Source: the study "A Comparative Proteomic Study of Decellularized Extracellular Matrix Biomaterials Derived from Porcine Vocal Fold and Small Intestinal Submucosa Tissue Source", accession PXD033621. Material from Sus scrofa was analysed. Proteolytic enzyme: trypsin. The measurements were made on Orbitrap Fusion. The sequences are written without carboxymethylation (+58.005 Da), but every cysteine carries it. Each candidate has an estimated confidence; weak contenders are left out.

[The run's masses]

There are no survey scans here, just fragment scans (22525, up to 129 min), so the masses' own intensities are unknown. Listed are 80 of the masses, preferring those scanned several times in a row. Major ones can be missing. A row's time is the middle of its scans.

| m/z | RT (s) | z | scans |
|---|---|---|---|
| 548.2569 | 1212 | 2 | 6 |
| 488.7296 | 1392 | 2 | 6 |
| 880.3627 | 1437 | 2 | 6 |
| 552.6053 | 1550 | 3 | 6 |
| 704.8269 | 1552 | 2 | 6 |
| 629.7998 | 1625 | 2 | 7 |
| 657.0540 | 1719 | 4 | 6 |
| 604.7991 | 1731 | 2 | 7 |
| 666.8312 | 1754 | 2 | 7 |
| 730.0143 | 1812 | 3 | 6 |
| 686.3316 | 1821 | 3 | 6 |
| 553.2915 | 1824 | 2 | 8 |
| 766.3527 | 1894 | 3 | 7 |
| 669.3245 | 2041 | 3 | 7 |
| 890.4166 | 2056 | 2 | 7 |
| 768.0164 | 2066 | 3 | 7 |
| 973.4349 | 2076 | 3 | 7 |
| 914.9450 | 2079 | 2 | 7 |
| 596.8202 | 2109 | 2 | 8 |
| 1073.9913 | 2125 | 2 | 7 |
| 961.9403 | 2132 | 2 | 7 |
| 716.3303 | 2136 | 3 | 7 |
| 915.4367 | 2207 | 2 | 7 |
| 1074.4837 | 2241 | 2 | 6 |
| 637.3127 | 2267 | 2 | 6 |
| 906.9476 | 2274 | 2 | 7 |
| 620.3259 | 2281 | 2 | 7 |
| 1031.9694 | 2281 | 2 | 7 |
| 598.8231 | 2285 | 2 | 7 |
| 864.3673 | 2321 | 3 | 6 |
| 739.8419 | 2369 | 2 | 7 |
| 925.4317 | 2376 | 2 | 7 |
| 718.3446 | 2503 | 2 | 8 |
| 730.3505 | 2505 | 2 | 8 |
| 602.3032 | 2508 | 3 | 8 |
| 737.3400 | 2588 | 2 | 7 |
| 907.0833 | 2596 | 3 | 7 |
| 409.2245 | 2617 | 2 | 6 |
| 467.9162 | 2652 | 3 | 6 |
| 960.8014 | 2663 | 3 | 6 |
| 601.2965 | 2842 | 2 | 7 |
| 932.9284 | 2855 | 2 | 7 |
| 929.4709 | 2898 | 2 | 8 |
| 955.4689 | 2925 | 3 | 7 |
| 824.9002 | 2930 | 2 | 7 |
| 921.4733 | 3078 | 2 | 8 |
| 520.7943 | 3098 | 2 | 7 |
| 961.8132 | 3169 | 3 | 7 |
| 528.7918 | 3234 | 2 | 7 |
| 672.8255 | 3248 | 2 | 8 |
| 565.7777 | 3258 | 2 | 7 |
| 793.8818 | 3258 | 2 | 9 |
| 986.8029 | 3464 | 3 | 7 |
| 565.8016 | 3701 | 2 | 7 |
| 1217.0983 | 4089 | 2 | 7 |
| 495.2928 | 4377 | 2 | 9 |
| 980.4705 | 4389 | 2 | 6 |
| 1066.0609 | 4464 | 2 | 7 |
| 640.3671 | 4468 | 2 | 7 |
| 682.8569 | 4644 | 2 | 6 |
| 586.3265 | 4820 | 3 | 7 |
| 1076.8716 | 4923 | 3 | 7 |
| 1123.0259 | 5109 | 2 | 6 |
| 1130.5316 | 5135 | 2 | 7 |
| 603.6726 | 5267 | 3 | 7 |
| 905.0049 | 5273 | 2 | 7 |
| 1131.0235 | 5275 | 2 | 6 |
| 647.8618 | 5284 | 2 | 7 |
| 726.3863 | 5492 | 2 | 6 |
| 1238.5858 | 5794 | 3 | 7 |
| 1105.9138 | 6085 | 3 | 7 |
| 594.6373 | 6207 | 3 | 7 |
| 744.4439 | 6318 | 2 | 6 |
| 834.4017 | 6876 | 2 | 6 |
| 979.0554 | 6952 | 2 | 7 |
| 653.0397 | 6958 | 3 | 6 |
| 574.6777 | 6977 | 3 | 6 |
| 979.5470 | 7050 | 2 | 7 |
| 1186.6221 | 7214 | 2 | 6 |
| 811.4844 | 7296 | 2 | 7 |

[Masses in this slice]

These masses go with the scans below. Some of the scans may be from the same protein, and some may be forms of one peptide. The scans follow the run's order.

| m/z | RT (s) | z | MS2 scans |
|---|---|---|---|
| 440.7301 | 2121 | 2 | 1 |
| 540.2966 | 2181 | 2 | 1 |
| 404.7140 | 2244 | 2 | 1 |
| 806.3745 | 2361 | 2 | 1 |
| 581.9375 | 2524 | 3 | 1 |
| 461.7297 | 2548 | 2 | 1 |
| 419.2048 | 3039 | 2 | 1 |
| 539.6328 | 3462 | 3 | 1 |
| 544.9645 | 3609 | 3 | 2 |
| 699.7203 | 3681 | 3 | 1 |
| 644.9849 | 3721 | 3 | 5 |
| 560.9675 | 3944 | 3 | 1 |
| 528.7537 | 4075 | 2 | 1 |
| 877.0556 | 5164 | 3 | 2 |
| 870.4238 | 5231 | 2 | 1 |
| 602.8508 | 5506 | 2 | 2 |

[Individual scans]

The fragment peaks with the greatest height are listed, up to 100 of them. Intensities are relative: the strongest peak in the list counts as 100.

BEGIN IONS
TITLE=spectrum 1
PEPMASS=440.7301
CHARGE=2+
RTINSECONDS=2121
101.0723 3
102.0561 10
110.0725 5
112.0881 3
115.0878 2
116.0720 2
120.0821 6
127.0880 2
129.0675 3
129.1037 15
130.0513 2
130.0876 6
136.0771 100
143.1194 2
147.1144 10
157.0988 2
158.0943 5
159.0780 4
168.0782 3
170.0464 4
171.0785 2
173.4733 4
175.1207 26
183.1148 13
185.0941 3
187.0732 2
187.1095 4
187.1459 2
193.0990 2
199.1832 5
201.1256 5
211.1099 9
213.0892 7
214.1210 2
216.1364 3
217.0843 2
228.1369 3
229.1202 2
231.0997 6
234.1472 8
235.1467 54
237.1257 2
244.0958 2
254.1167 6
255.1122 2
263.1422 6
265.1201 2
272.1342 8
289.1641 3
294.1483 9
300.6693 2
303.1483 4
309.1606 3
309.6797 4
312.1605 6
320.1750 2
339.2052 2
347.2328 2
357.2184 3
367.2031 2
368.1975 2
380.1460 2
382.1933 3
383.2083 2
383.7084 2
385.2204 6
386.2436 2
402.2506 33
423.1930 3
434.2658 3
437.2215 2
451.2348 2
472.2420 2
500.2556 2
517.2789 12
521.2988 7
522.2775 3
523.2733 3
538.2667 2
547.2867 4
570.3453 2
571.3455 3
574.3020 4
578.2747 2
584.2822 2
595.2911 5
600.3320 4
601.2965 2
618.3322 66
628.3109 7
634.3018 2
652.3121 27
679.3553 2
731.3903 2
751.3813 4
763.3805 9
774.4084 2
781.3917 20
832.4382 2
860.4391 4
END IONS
Peptide call: VYTDLNR
Chance of being right: 99%
Fragment matches:
175.1207  y1
289.1641  y2
402.2506  y3
517.2789  y4
618.3322  y5
781.3917  y6
263.1422  b2
158.0943  y1-NH3
385.2204  y3-NH3
500.2556  y4-NH3
601.2965  y5-NH3
763.3805  y6-H2O
382.1933  y6-H2O^2+
235.1467  a2
201.1256  internal-DL-CO
217.0843  internal-TD
228.1369  internal-LN
229.1202  internal-DL
237.1257  internal-YT-CO
265.1201  internal-YT
112.0881  imm R-NH3
136.0771  imm Y

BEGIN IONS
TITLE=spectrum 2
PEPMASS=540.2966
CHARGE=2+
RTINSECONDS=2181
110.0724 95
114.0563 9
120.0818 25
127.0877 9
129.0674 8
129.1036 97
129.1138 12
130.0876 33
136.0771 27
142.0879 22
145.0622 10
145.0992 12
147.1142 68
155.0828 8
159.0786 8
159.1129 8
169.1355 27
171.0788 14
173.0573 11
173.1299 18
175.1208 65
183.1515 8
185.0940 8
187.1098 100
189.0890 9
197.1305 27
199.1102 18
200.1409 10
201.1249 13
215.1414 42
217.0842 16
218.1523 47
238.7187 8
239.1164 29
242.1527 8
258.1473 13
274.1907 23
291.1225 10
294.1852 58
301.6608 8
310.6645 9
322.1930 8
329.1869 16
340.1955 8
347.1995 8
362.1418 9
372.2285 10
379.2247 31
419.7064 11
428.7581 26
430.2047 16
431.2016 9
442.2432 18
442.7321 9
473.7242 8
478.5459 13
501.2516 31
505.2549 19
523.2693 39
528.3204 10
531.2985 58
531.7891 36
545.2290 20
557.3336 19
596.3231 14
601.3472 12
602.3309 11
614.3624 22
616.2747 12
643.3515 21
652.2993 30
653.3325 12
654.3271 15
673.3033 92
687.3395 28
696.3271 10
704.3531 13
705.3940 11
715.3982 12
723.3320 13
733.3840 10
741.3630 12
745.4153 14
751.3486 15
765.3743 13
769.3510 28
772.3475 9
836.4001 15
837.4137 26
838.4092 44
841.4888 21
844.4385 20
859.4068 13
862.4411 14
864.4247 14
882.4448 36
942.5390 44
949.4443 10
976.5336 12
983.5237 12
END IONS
Peptide call: HTNLGPLEAK
Chance of being right: 99%
Fragment matches:
147.1142  y1
218.1523  y2
347.1995  y3
557.3336  y5
614.3624  y6
841.4888  y8
942.5390  y9
239.1164  b2
523.2693  b5
310.6645  b6^2+
862.4411  b8
129.1036  y1-H2O
130.0876  y1-NH3
200.1409  y2-H2O
201.1249  y2-NH3
329.1869  y3-H2O
505.2549  b5-H2O
301.6608  b6-H2O^2+
715.3982  b7-H2O
844.4385  b8-H2O
531.2985  parent-H2O^2+
531.7891  parent-NH3^2+
110.0724  imm H

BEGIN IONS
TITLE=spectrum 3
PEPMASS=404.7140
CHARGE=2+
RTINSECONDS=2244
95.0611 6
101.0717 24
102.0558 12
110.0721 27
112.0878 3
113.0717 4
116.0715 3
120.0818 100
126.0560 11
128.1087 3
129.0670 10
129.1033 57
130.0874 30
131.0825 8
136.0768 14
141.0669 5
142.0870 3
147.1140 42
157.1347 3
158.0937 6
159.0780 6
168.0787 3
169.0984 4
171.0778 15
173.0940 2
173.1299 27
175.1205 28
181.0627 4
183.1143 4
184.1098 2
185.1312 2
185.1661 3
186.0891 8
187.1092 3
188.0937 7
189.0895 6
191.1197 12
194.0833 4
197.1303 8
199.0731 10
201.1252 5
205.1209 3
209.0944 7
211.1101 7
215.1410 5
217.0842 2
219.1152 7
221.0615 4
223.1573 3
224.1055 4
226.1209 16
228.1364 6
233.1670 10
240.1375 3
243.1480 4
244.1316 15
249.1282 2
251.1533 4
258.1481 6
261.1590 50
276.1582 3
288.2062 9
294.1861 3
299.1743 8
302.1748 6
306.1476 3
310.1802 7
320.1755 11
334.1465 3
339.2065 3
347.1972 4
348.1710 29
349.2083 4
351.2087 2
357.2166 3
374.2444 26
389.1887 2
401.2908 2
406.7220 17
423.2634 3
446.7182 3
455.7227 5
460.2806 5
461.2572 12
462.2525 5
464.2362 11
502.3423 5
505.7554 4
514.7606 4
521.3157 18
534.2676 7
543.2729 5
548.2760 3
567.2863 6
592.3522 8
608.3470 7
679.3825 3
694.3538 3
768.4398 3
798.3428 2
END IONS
Peptide call: ESAFLNK
Chance of being right: 95%
Fragment matches:
147.1140  y1
261.1590  y2
374.2444  y3
521.3157  y4
592.3522  y5
679.3825  y6
217.0842  b2
548.2760  b5
129.1033  y1-H2O
130.0874  y1-NH3
243.1480  y2-H2O
244.1316  y2-NH3
357.2166  y3-NH3
199.0731  b2-H2O
102.0558  a1
189.0895  a2
306.1476  internal-SAF
120.0818  imm F

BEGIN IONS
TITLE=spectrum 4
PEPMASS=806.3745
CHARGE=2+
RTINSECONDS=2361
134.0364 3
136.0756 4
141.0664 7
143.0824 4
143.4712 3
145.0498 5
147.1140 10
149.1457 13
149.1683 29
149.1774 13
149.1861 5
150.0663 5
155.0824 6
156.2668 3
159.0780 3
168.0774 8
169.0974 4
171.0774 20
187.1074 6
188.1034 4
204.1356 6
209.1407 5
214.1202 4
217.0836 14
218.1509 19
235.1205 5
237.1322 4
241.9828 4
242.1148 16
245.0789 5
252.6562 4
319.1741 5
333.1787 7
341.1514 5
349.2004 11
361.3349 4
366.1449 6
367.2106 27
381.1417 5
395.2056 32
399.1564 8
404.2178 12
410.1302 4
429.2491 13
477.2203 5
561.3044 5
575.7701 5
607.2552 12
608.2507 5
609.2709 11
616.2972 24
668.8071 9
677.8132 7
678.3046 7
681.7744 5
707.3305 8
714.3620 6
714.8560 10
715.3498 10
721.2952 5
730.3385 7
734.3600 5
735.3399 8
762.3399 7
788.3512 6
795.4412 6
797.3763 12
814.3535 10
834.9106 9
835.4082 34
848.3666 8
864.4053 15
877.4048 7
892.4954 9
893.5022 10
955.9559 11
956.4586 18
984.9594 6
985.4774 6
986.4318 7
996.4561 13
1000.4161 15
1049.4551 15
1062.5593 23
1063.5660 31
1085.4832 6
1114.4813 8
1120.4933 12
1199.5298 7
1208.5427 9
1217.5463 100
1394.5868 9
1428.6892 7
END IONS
Peptide call: GTVHPAGDFNPDADAK
Chance of being right: 99%
Fragment matches:
147.1140  y1
218.1509  y2
333.1787  y3
404.2178  y4
616.2972  y6
730.3385  y7
877.4048  y8
1049.4551  y10
1120.4933  y11
1217.5463  y12
609.2709  y12^2+
677.8132  y13^2+
159.0780  b2
395.2056  b4
735.3399  b8
996.4561  b10
1208.5427  b12
1394.5868  b14
1199.5298  y12-H2O
668.8071  y13-H2O^2+
141.0664  b2-H2O
864.4053  b9-H2O
367.2106  a4
797.3763  parent-H2O^2+

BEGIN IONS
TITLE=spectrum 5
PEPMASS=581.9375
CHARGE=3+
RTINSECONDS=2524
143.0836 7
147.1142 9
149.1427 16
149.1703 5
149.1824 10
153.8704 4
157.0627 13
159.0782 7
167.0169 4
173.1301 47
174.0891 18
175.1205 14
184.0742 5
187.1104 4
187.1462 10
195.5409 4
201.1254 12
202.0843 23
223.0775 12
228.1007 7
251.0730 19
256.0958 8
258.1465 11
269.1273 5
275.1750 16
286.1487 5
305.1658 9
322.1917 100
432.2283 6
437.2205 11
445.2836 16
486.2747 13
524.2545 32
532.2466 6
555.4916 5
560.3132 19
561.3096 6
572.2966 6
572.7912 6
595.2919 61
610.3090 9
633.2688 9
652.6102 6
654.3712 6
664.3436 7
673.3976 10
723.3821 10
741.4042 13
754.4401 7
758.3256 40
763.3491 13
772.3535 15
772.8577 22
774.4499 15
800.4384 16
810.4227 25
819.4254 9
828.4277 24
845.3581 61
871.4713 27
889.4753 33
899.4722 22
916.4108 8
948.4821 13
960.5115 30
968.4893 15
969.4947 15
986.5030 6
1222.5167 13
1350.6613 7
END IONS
Peptide call: SLERPASSASM(+31.99)ASDFR
Chance of being right: 90%
Fragment matches:
175.1205  y1
322.1917  y2
437.2205  y3
524.2545  y4
595.2919  y5
758.3256  y6
845.3581  y7
772.3535  y14^2+
201.1254  b2
486.2747  b4
654.3712  b6
741.4042  b7
828.4277  b8
899.4722  b9
986.5030  b10
305.1658  y2-NH3
763.3491  y14-H2O^2+
723.3821  b7-H2O
810.4227  b8-H2O
968.4893  b10-H2O
173.1301  a2
800.4384  a8
871.4713  a9
159.0782  internal-AS
223.0775  internal-SM(+31.99)-CO
251.0730  internal-SM(+31.99)
772.8577  y14^2+ isotope
969.4947  b10-H2O isotope

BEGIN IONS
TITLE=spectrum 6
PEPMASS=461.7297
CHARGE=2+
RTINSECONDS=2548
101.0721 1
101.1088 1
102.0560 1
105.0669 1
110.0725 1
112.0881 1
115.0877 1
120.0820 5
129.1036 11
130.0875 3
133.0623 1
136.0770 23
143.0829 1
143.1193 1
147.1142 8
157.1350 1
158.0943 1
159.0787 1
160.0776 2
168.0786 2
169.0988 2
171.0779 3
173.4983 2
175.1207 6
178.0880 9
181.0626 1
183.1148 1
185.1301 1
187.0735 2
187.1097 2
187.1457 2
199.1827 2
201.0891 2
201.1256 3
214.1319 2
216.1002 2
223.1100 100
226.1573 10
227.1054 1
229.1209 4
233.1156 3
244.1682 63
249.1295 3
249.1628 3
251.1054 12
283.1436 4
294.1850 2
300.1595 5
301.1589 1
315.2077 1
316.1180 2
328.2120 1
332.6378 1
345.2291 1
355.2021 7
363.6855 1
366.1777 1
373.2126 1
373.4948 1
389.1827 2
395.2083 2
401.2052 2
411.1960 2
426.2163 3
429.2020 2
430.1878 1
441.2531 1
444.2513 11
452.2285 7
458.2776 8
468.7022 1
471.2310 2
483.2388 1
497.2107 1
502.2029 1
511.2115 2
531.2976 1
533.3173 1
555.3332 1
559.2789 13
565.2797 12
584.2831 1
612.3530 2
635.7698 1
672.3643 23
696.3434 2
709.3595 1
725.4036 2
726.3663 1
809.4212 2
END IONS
Peptide call: SYLDAEPK
Chance of being right: 99%
Fragment matches:
147.1142  y1
244.1682  y2
373.2126  y3
444.2513  y4
559.2789  y5
672.3643  y6
251.1054  b2
129.1036  y1-H2O
130.0875  y1-NH3
226.1573  y2-H2O
355.2021  y3-H2O
223.1100  a2
159.0787  internal-DA-CO
187.0735  internal-DA
201.0891  internal-AE
201.1256  internal-LD-CO
227.1054  internal-EP
229.1209  internal-LD
300.1595  internal-LDA
316.1180  internal-DAE
429.2020  internal-LDAE
101.1088  imm K
102.0560  imm E
136.0770  imm Y

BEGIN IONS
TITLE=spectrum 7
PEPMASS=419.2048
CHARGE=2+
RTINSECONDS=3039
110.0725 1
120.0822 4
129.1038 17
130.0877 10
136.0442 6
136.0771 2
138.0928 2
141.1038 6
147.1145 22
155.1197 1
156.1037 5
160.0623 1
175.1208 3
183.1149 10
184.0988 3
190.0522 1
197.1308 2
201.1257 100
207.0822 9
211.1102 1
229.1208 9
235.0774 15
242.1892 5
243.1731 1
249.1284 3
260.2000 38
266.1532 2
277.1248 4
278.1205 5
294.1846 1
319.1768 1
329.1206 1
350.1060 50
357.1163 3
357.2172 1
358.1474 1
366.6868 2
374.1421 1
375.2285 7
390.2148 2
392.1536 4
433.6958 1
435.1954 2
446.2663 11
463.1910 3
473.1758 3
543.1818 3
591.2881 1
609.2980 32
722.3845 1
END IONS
Peptide call: DLM(+31.99)ADLK
Chance of being right: 90%
Fragment matches:
147.1145  y1
260.2000  y2
375.2285  y3
446.2663  y4
609.2980  y5
722.3845  y6
229.1208  b2
392.1536  b3
463.1910  b4
129.1038  y1-H2O
130.0877  y1-NH3
242.1892  y2-H2O
243.1731  y2-NH3
357.2172  y3-H2O
591.2881  y5-H2O
211.1102  b2-H2O
374.1421  b3-H2O
201.1257  a2
435.1954  a4
207.0822  internal-M(+31.99)A-CO
235.0774  internal-M(+31.99)A
249.1284  internal-LM(+31.99)-CO
277.1248  internal-LM(+31.99)
350.1060  internal-M(+31.99)AD

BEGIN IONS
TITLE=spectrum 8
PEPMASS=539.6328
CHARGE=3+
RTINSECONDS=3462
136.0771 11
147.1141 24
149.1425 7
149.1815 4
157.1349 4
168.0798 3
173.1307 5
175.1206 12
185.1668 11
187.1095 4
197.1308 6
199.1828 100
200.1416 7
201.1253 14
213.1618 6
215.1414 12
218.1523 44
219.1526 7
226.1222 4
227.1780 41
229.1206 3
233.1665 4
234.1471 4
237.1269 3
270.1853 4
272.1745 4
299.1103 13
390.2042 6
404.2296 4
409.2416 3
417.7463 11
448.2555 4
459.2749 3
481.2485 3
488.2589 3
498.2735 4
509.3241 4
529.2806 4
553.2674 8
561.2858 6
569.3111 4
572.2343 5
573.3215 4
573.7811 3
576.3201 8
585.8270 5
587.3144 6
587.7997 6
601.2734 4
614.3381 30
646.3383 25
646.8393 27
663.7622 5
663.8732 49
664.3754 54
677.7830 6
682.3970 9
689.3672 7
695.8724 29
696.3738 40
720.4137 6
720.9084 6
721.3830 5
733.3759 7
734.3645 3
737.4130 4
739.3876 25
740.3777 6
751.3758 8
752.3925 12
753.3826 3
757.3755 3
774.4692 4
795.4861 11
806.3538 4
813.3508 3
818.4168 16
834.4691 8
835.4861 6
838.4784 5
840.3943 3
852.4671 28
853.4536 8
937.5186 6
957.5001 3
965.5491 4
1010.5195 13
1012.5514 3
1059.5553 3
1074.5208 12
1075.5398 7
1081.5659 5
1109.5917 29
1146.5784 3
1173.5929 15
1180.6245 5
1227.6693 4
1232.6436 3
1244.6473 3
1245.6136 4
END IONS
Peptide call: LIVGLM(+15.99)RPPAYGDAK
Chance of being right: 99%
Fragment matches:
147.1141  y1
218.1523  y2
390.2042  y4
553.2674  y5
818.4168  y8
561.2858  y10^2+
646.3383  y12^2+
695.8724  y13^2+
752.3925  y14^2+
227.1780  b2
200.1416  y2-H2O
201.1253  y2-NH3
957.5001  y9-NH3
529.2806  y10-CH4SO^2+
1227.6693  y12-CH4SO
614.3381  y12-CH4SO^2+
663.8732  y13-CH4SO^2+
720.4137  y14-CH4SO^2+
199.1828  a2
270.1853  internal-IVG
136.0771  imm Y
646.8393  y12^2+ isotope
664.3754  y13-CH4SO^2+ isotope
696.3738  y13^2+ isotope

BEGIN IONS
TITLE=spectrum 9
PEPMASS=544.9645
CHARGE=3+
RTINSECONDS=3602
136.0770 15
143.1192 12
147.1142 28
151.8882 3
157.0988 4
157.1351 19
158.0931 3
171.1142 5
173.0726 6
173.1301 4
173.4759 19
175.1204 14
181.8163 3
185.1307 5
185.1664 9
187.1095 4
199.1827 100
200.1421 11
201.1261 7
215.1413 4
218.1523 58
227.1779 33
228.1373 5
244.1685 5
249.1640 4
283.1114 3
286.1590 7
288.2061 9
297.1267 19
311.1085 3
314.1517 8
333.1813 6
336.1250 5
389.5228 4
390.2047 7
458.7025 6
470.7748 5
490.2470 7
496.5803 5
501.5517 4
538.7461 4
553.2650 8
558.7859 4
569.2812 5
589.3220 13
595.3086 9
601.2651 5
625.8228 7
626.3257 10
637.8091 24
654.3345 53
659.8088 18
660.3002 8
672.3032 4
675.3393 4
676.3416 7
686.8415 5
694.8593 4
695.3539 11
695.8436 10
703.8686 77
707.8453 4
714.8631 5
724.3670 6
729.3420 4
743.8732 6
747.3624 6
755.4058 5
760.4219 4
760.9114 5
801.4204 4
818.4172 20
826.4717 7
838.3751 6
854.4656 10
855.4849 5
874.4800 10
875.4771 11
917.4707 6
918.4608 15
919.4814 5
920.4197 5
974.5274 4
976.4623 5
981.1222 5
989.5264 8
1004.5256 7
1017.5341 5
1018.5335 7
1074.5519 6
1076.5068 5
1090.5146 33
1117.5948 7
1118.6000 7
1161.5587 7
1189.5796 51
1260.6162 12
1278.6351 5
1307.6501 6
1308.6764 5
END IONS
Compared with scan 8, the neutral mass is about 16.00 Da heavier. Recurring here: that scan's b2, y1, y2, y4, y5 and y8. Moved by the same mass, divided by the ion's charge: scan 8's y10^2+ to 569.2812, y12^2+ to 654.3345, y13^2+ to 703.8686.
Peptide call: LIVGLM(+31.99)RPPAYGDAK
Chance of being right: 90%
Fragment matches:
147.1142  y1
218.1523  y2
333.1813  y3
390.2047  y4
553.2650  y5
818.4172  y8
974.5274  y9
569.2812  y10^2+
625.8228  y11^2+
1307.6501  y12
654.3345  y12^2+
703.8686  y13^2+
760.4219  y14^2+
227.1779  b2
200.1421  y2-H2O
201.1261  y2-NH3
694.8593  y13-H2O^2+
695.3539  y13-NH3^2+
199.1827  a2
143.1192  internal-GL-CO
157.0988  internal-VG
171.1142  internal-GL
336.1250  internal-YGD
136.0770  imm Y
626.3257  y11^2+ isotope

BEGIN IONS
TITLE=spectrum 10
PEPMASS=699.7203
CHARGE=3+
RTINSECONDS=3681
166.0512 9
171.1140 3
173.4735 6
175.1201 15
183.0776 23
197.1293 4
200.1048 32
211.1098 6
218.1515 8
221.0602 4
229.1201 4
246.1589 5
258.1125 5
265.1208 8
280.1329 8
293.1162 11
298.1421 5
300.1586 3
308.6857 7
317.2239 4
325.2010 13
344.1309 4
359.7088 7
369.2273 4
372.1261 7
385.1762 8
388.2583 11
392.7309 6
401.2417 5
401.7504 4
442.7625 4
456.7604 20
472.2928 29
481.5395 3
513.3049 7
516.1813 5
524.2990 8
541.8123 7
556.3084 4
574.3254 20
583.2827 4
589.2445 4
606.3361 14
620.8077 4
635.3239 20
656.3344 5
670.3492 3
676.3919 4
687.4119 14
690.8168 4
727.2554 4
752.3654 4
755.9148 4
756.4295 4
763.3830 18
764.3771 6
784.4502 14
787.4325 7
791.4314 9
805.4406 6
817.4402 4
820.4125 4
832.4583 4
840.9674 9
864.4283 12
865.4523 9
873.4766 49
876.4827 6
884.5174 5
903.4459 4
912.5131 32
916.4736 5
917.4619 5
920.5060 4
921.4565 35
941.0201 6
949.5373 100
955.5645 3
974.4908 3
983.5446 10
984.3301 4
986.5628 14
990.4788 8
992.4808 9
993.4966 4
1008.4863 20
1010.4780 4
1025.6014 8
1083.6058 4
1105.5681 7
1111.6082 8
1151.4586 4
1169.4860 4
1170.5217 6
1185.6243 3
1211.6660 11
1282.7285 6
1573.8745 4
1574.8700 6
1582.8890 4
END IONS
Peptide call: AQPARPPPPAQLGEIGEAVAK
Chance of being right: 99%
Fragment matches:
218.1515  y2
317.2239  y3
388.2583  y4
574.3254  y6
687.4119  y7
873.4766  y9
986.5628  y10
1573.8745  y16
787.4325  y16^2+
949.5373  y19^2+
200.1048  b2
524.2990  b5
359.7088  b7^2+
912.5131  b9
456.7604  b9^2+
983.5446  b10
1111.6082  b11
556.3084  b11^2+
941.0201  y19-NH3^2+
183.0776  b2-NH3
280.1329  b3-NH3
884.5174  a9
171.1140  internal-LG
258.1125  internal-GEA
300.1586  internal-LGE
325.2010  internal-PAR
1574.8700  y16 isotope

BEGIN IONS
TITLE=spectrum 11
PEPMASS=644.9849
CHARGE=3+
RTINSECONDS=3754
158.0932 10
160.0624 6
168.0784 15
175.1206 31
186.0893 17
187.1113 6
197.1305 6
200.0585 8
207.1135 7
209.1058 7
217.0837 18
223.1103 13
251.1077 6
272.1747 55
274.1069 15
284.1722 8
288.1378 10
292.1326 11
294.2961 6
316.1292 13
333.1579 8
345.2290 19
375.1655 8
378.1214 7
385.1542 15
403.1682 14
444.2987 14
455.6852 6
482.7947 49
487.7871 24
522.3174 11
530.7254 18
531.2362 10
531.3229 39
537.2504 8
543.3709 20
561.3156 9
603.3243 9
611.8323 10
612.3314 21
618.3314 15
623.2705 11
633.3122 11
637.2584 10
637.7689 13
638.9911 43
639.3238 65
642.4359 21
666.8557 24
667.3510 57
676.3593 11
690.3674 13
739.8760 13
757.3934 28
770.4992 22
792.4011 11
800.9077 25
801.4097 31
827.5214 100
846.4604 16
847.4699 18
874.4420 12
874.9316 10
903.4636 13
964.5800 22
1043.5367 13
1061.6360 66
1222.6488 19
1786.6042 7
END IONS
Peptide call: QGFSYQCPHGQVVVAVR
Chance of being right: 99%
Fragment matches:
175.1206  y1
345.2290  y3
444.2987  y4
543.3709  y5
642.4359  y6
770.4992  y7
827.5214  y8
964.5800  y9
482.7947  y9^2+
1061.6360  y10
531.3229  y10^2+
1222.6488  y11
611.8323  y11^2+
757.3934  y13^2+
800.9077  y14^2+
874.4420  y15^2+
186.0893  b2
333.1579  b3
603.3243  y11-NH3^2+
667.3510  y12-NH3^2+
792.4011  y14-NH3^2+
168.0784  b2-H2O
316.1292  b3-NH3
403.1682  b4-NH3
637.2584  b11-H2O^2+
158.0932  a2
638.9911  parent-H2O^3+
639.3238  parent-NH3^3+
223.1103  internal-SY-CO
251.1077  internal-SY
292.1326  internal-YQ
801.4097  y14^2+ isotope

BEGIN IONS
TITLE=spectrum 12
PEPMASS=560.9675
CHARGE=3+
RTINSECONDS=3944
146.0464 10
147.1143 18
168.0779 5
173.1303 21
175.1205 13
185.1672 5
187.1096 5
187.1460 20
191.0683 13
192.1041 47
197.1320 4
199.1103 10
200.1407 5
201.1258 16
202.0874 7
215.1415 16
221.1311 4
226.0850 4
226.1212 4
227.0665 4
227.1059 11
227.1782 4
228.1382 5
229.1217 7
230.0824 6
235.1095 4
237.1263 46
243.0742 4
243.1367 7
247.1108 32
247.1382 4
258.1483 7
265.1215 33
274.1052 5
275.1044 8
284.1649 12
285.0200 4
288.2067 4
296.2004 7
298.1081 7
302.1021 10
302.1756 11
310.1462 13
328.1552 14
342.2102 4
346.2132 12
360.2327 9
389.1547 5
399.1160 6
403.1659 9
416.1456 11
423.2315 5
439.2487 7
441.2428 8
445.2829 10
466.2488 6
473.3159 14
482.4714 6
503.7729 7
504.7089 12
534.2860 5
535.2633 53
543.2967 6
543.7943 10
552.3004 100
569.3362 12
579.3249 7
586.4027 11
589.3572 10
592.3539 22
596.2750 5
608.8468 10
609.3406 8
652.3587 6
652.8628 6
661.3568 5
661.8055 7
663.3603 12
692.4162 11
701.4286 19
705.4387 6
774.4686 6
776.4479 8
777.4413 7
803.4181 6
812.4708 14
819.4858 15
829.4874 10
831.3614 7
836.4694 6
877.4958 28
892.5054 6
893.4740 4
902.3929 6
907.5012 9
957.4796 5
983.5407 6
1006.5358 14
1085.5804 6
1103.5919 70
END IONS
Peptide call: YTISIPETLKPQM(+31.99)K
Chance of being right: 90%
Fragment matches:
147.1143  y1
310.1462  y2
535.2633  y4
663.3603  y5
776.4479  y6
877.4958  y7
439.2487  y7^2+
1006.5358  y8
503.7729  y8^2+
1103.5919  y9
552.3004  y9^2+
608.8468  y10^2+
652.3587  y11^2+
265.1215  b2
1085.5804  y9-H2O
543.2967  y9-H2O^2+
543.7943  y9-NH3^2+
247.1108  b2-H2O
237.1263  a2
284.1649  internal-TIS-H2O
302.1756  internal-TIS
328.1552  internal-PET
389.1547  internal-PQM(+31.99)
441.2428  internal-IPET
569.3362  internal-PETLK
652.8628  y11^2+ isotope

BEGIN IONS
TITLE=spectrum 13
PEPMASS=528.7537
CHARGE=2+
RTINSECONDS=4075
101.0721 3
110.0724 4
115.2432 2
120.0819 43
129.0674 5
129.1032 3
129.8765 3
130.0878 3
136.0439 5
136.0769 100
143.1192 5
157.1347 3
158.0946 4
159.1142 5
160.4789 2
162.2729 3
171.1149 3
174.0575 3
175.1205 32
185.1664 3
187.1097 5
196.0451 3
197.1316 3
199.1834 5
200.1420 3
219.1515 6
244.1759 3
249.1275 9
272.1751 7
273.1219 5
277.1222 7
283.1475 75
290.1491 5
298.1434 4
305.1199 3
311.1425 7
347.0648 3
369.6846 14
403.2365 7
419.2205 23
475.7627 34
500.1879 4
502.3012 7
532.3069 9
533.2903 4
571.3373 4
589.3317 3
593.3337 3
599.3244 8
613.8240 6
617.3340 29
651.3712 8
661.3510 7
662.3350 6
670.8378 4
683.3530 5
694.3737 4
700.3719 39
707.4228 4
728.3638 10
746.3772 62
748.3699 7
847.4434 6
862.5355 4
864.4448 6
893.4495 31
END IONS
Peptide call: YFES(+27.99)VLDR
Chance of being right: 90%
Fragment matches:
175.1205  y1
290.1491  y2
403.2365  y3
502.3012  y4
617.3340  y5
746.3772  y6
893.4495  y7
311.1425  b2
158.0946  y1-NH3
273.1219  y2-NH3
599.3244  y5-H2O
728.3638  y6-H2O
283.1475  a2
249.1275  internal-FE-CO
277.1222  internal-FE
120.0819  imm F
136.0769  imm Y

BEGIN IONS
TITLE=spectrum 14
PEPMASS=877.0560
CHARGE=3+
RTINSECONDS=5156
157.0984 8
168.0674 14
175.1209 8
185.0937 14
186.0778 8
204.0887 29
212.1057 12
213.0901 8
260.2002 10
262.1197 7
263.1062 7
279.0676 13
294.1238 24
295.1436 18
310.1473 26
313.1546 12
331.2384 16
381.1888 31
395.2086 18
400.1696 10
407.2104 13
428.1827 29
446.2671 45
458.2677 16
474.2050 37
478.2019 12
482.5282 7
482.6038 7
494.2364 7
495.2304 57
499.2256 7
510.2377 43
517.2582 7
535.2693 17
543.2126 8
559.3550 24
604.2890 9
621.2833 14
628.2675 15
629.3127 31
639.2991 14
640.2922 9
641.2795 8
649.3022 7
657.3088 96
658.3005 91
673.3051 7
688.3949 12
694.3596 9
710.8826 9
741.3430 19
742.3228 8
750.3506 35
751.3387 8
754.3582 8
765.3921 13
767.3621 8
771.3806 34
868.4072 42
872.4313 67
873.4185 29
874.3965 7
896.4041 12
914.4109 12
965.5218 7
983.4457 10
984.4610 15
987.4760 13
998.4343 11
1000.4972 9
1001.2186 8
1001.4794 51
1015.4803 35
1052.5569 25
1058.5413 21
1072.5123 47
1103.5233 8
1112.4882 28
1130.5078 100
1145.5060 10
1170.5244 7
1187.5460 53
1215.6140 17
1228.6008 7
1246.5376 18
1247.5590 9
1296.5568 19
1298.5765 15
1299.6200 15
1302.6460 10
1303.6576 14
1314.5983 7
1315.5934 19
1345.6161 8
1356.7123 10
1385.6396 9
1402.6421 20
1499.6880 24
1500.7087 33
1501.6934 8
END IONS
Peptide call: GSIHDFPNFDPSQDAETLYNAM(+31.99)K
Chance of being right: 90%
Fragment matches:
310.1473  y2
381.1888  y3
495.2304  y4
771.3806  y6
872.4313  y7
1001.4794  y8
1072.5123  y9
1187.5460  y10
1315.5934  y11
658.3005  y11^2+
1402.6421  y12
1499.6880  y13
750.3506  y13^2+
395.2086  b4
510.2377  b5
657.3088  b6
754.3582  b7
868.4072  b8
1015.4803  b9
1130.5078  b10
1314.5983  b12
478.2019  y4-NH3
1170.5244  y10-NH3
1298.5765  y11-NH3
649.3022  y11-H2O^2+
741.3430  y13-H2O^2+
639.2991  b6-H2O
1112.4882  b10-H2O
629.3127  a6
987.4760  a9
157.0984  internal-PS-CO
185.0937  internal-PS
212.1057  internal-PN
213.0901  internal-DP
263.1062  internal-DF
295.1436  internal-PSQ-H2O
313.1546  internal-PSQ
400.1696  internal-HDF
428.1827  internal-DPSQ
474.2050  internal-DFPN
499.2256  internal-PSQDA
628.2675  internal-PSQDAE

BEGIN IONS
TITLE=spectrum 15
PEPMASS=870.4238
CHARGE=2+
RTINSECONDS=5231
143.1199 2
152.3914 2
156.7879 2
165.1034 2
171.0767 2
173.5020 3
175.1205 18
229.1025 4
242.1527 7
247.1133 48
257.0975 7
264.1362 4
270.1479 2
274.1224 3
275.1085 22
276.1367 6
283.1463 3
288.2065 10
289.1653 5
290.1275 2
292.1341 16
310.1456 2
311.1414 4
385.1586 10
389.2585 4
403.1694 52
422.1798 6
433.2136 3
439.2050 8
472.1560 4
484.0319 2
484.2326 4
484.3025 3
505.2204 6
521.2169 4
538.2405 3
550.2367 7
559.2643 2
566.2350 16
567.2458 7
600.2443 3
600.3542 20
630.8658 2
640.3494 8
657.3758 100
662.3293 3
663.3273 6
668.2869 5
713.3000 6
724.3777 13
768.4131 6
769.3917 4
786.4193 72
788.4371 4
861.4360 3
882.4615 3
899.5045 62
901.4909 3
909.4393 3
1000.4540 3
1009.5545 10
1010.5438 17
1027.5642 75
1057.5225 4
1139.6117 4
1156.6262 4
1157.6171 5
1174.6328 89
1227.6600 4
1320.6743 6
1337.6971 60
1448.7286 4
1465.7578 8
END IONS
Peptide call: CLQYFQLEGPNTIR
Chance of being right: 99%
Fragment matches:
175.1205  y1
288.2065  y2
389.2585  y3
600.3542  y5
657.3758  y6
786.4193  y7
899.5045  y8
1027.5642  y9
1174.6328  y10
1337.6971  y11
1465.7578  y12
275.1085  b2
403.1694  b3
566.2350  b4
713.3000  b5
640.3494  y6-NH3
768.4131  y7-H2O
769.3917  y7-NH3
1009.5545  y9-H2O
1010.5438  y9-NH3
1156.6262  y10-H2O
1157.6171  y10-NH3
1320.6743  y11-NH3
1448.7286  y12-NH3
724.3777  y12-H2O^2+
257.0975  b2-H2O
385.1586  b3-H2O
247.1133  a2
538.2405  a4
861.4360  parent-H2O^2+
242.1527  internal-LQ
264.1362  internal-QY-CO
276.1367  internal-FQ
283.1463  internal-YF-CO
292.1341  internal-QY
311.1414  internal-YF
439.2050  internal-QYF

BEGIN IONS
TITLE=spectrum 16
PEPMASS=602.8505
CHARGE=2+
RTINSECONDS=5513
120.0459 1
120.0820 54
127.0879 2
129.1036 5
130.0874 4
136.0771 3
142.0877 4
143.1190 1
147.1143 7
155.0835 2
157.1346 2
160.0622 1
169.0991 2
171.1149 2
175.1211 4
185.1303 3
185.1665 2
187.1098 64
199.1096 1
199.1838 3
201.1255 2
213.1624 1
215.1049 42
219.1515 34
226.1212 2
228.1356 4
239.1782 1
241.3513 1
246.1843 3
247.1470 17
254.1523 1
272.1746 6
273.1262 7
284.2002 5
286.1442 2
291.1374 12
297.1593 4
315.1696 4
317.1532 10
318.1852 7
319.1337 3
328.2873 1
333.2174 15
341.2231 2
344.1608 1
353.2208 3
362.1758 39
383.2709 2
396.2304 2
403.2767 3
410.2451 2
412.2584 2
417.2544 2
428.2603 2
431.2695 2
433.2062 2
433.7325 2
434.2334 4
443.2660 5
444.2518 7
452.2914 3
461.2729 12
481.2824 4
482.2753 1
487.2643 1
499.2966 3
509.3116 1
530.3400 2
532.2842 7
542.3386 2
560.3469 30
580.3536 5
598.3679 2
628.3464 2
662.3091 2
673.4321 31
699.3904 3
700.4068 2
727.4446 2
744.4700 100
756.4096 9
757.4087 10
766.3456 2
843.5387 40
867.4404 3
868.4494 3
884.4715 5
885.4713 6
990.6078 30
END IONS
Peptide call: DVFVAIVQSVK
Chance of being right: 99%
Fragment matches:
147.1143  y1
246.1843  y2
333.2174  y3
461.2729  y4
560.3469  y5
673.4321  y6
744.4700  y7
843.5387  y8
990.6078  y9
215.1049  b2
362.1758  b3
532.2842  b5
129.1036  y1-H2O
130.0874  y1-NH3
443.2660  y4-H2O
444.2518  y4-NH3
542.3386  y5-H2O
727.4446  y7-NH3
344.1608  b3-H2O
187.1098  a2
143.1190  internal-VA-CO
157.1346  internal-AI-CO
171.1149  internal-VA
185.1303  internal-AI
185.1665  internal-IV-CO
213.1624  internal-IV
219.1515  internal-VF-CO
228.1356  internal-VQ
247.1470  internal-VF
284.2002  internal-VAI
297.1593  internal-VQS-H2O
315.1696  internal-VQS
318.1852  internal-FVA
341.2231  internal-IVQ
383.2709  internal-VAIV
412.2584  internal-AIVQ
417.2544  internal-VFVA
431.2695  internal-FVAI
120.0820  imm F

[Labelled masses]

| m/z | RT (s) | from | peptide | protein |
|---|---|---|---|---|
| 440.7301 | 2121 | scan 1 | VYTDLNR | CRP |
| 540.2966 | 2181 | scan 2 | HTNLGPLEAK | C8A |
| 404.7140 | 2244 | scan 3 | ESAFLNK | C8A |
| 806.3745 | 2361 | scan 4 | GTVHPAGDFNPDADAK | Annexin (A0A8D0RSK3) |
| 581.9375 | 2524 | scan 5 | SLERPASSASM(+31.99)ASDFR | Sorbin and SH3 domain-containing protein 2 (A0A8D1X347) |
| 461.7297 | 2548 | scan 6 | SYLDAEPK | Complement factor H isoform a (A0A480TLF3) |
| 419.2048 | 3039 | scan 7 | DLM(+31.99)ADLK | Annexin (A0A8D0RSK3) |
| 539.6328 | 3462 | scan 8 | LIVGLM(+15.99)RPPAYGDAK | Annexin (A0A8D0RSK3) |
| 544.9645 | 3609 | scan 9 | LIVGLM(+31.99)RPPAYGDAK | Annexin (A0A8D0RSK3) |
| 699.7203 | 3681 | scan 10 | AQPARPPPPAQLGEIGEAVAK | Sorbin and SH3 domain-containing protein 2 (A0A8D1X347) |
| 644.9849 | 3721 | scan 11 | QGFSYQCPHGQVVVAVR | DPT |
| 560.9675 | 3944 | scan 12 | YTISIPETLKPQM(+31.99)K | ACO1 |
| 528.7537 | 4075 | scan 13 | YFES(+27.99)VLDR | DPT |
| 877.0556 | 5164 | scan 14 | GSIHDFPNFDPSQDAETLYNAM(+31.99)K | Annexin (A0A8D0RSK3) |
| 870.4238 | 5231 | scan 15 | CLQYFQLEGPNTIR | Complement factor H isoform a (A0A480TLF3) |
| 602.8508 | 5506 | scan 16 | DVFVAIVQSVK | Annexin (A0A8D0RSK3) |

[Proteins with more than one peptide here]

- Scans 2 and 3: 2 peptides of Complement C8 alpha chain (C8A, A0A8D1NI53). These scans cover residues 275-281 and 475-484 of its 589 residues.
- Scans 4, 7, 8, 9, 14 and 16: 5 peptides of Annexin (A0A8D0RSK3). These scans cover residues 15-37, 88-102, 358-373, 415-421 and 591-601 of its 676 residues.
- Scans 5 and 10: 2 peptides of Sorbin and SH3 domain-containing protein 2 (A0A8D1X347). These scans cover residues 490-505 and 650-670 of its 1185 residues.
- Scans 6 and 15: 2 peptides of Complement factor H isoform a (A0A480TLF3). These scans cover residues 581-588 and 1031-1044 of its 1241 residues.
- Scans 11 and 13: 2 peptides of Dermatopontin (DPT, P45846). These scans cover residues 26-42 and 101-108 of its 183 residues.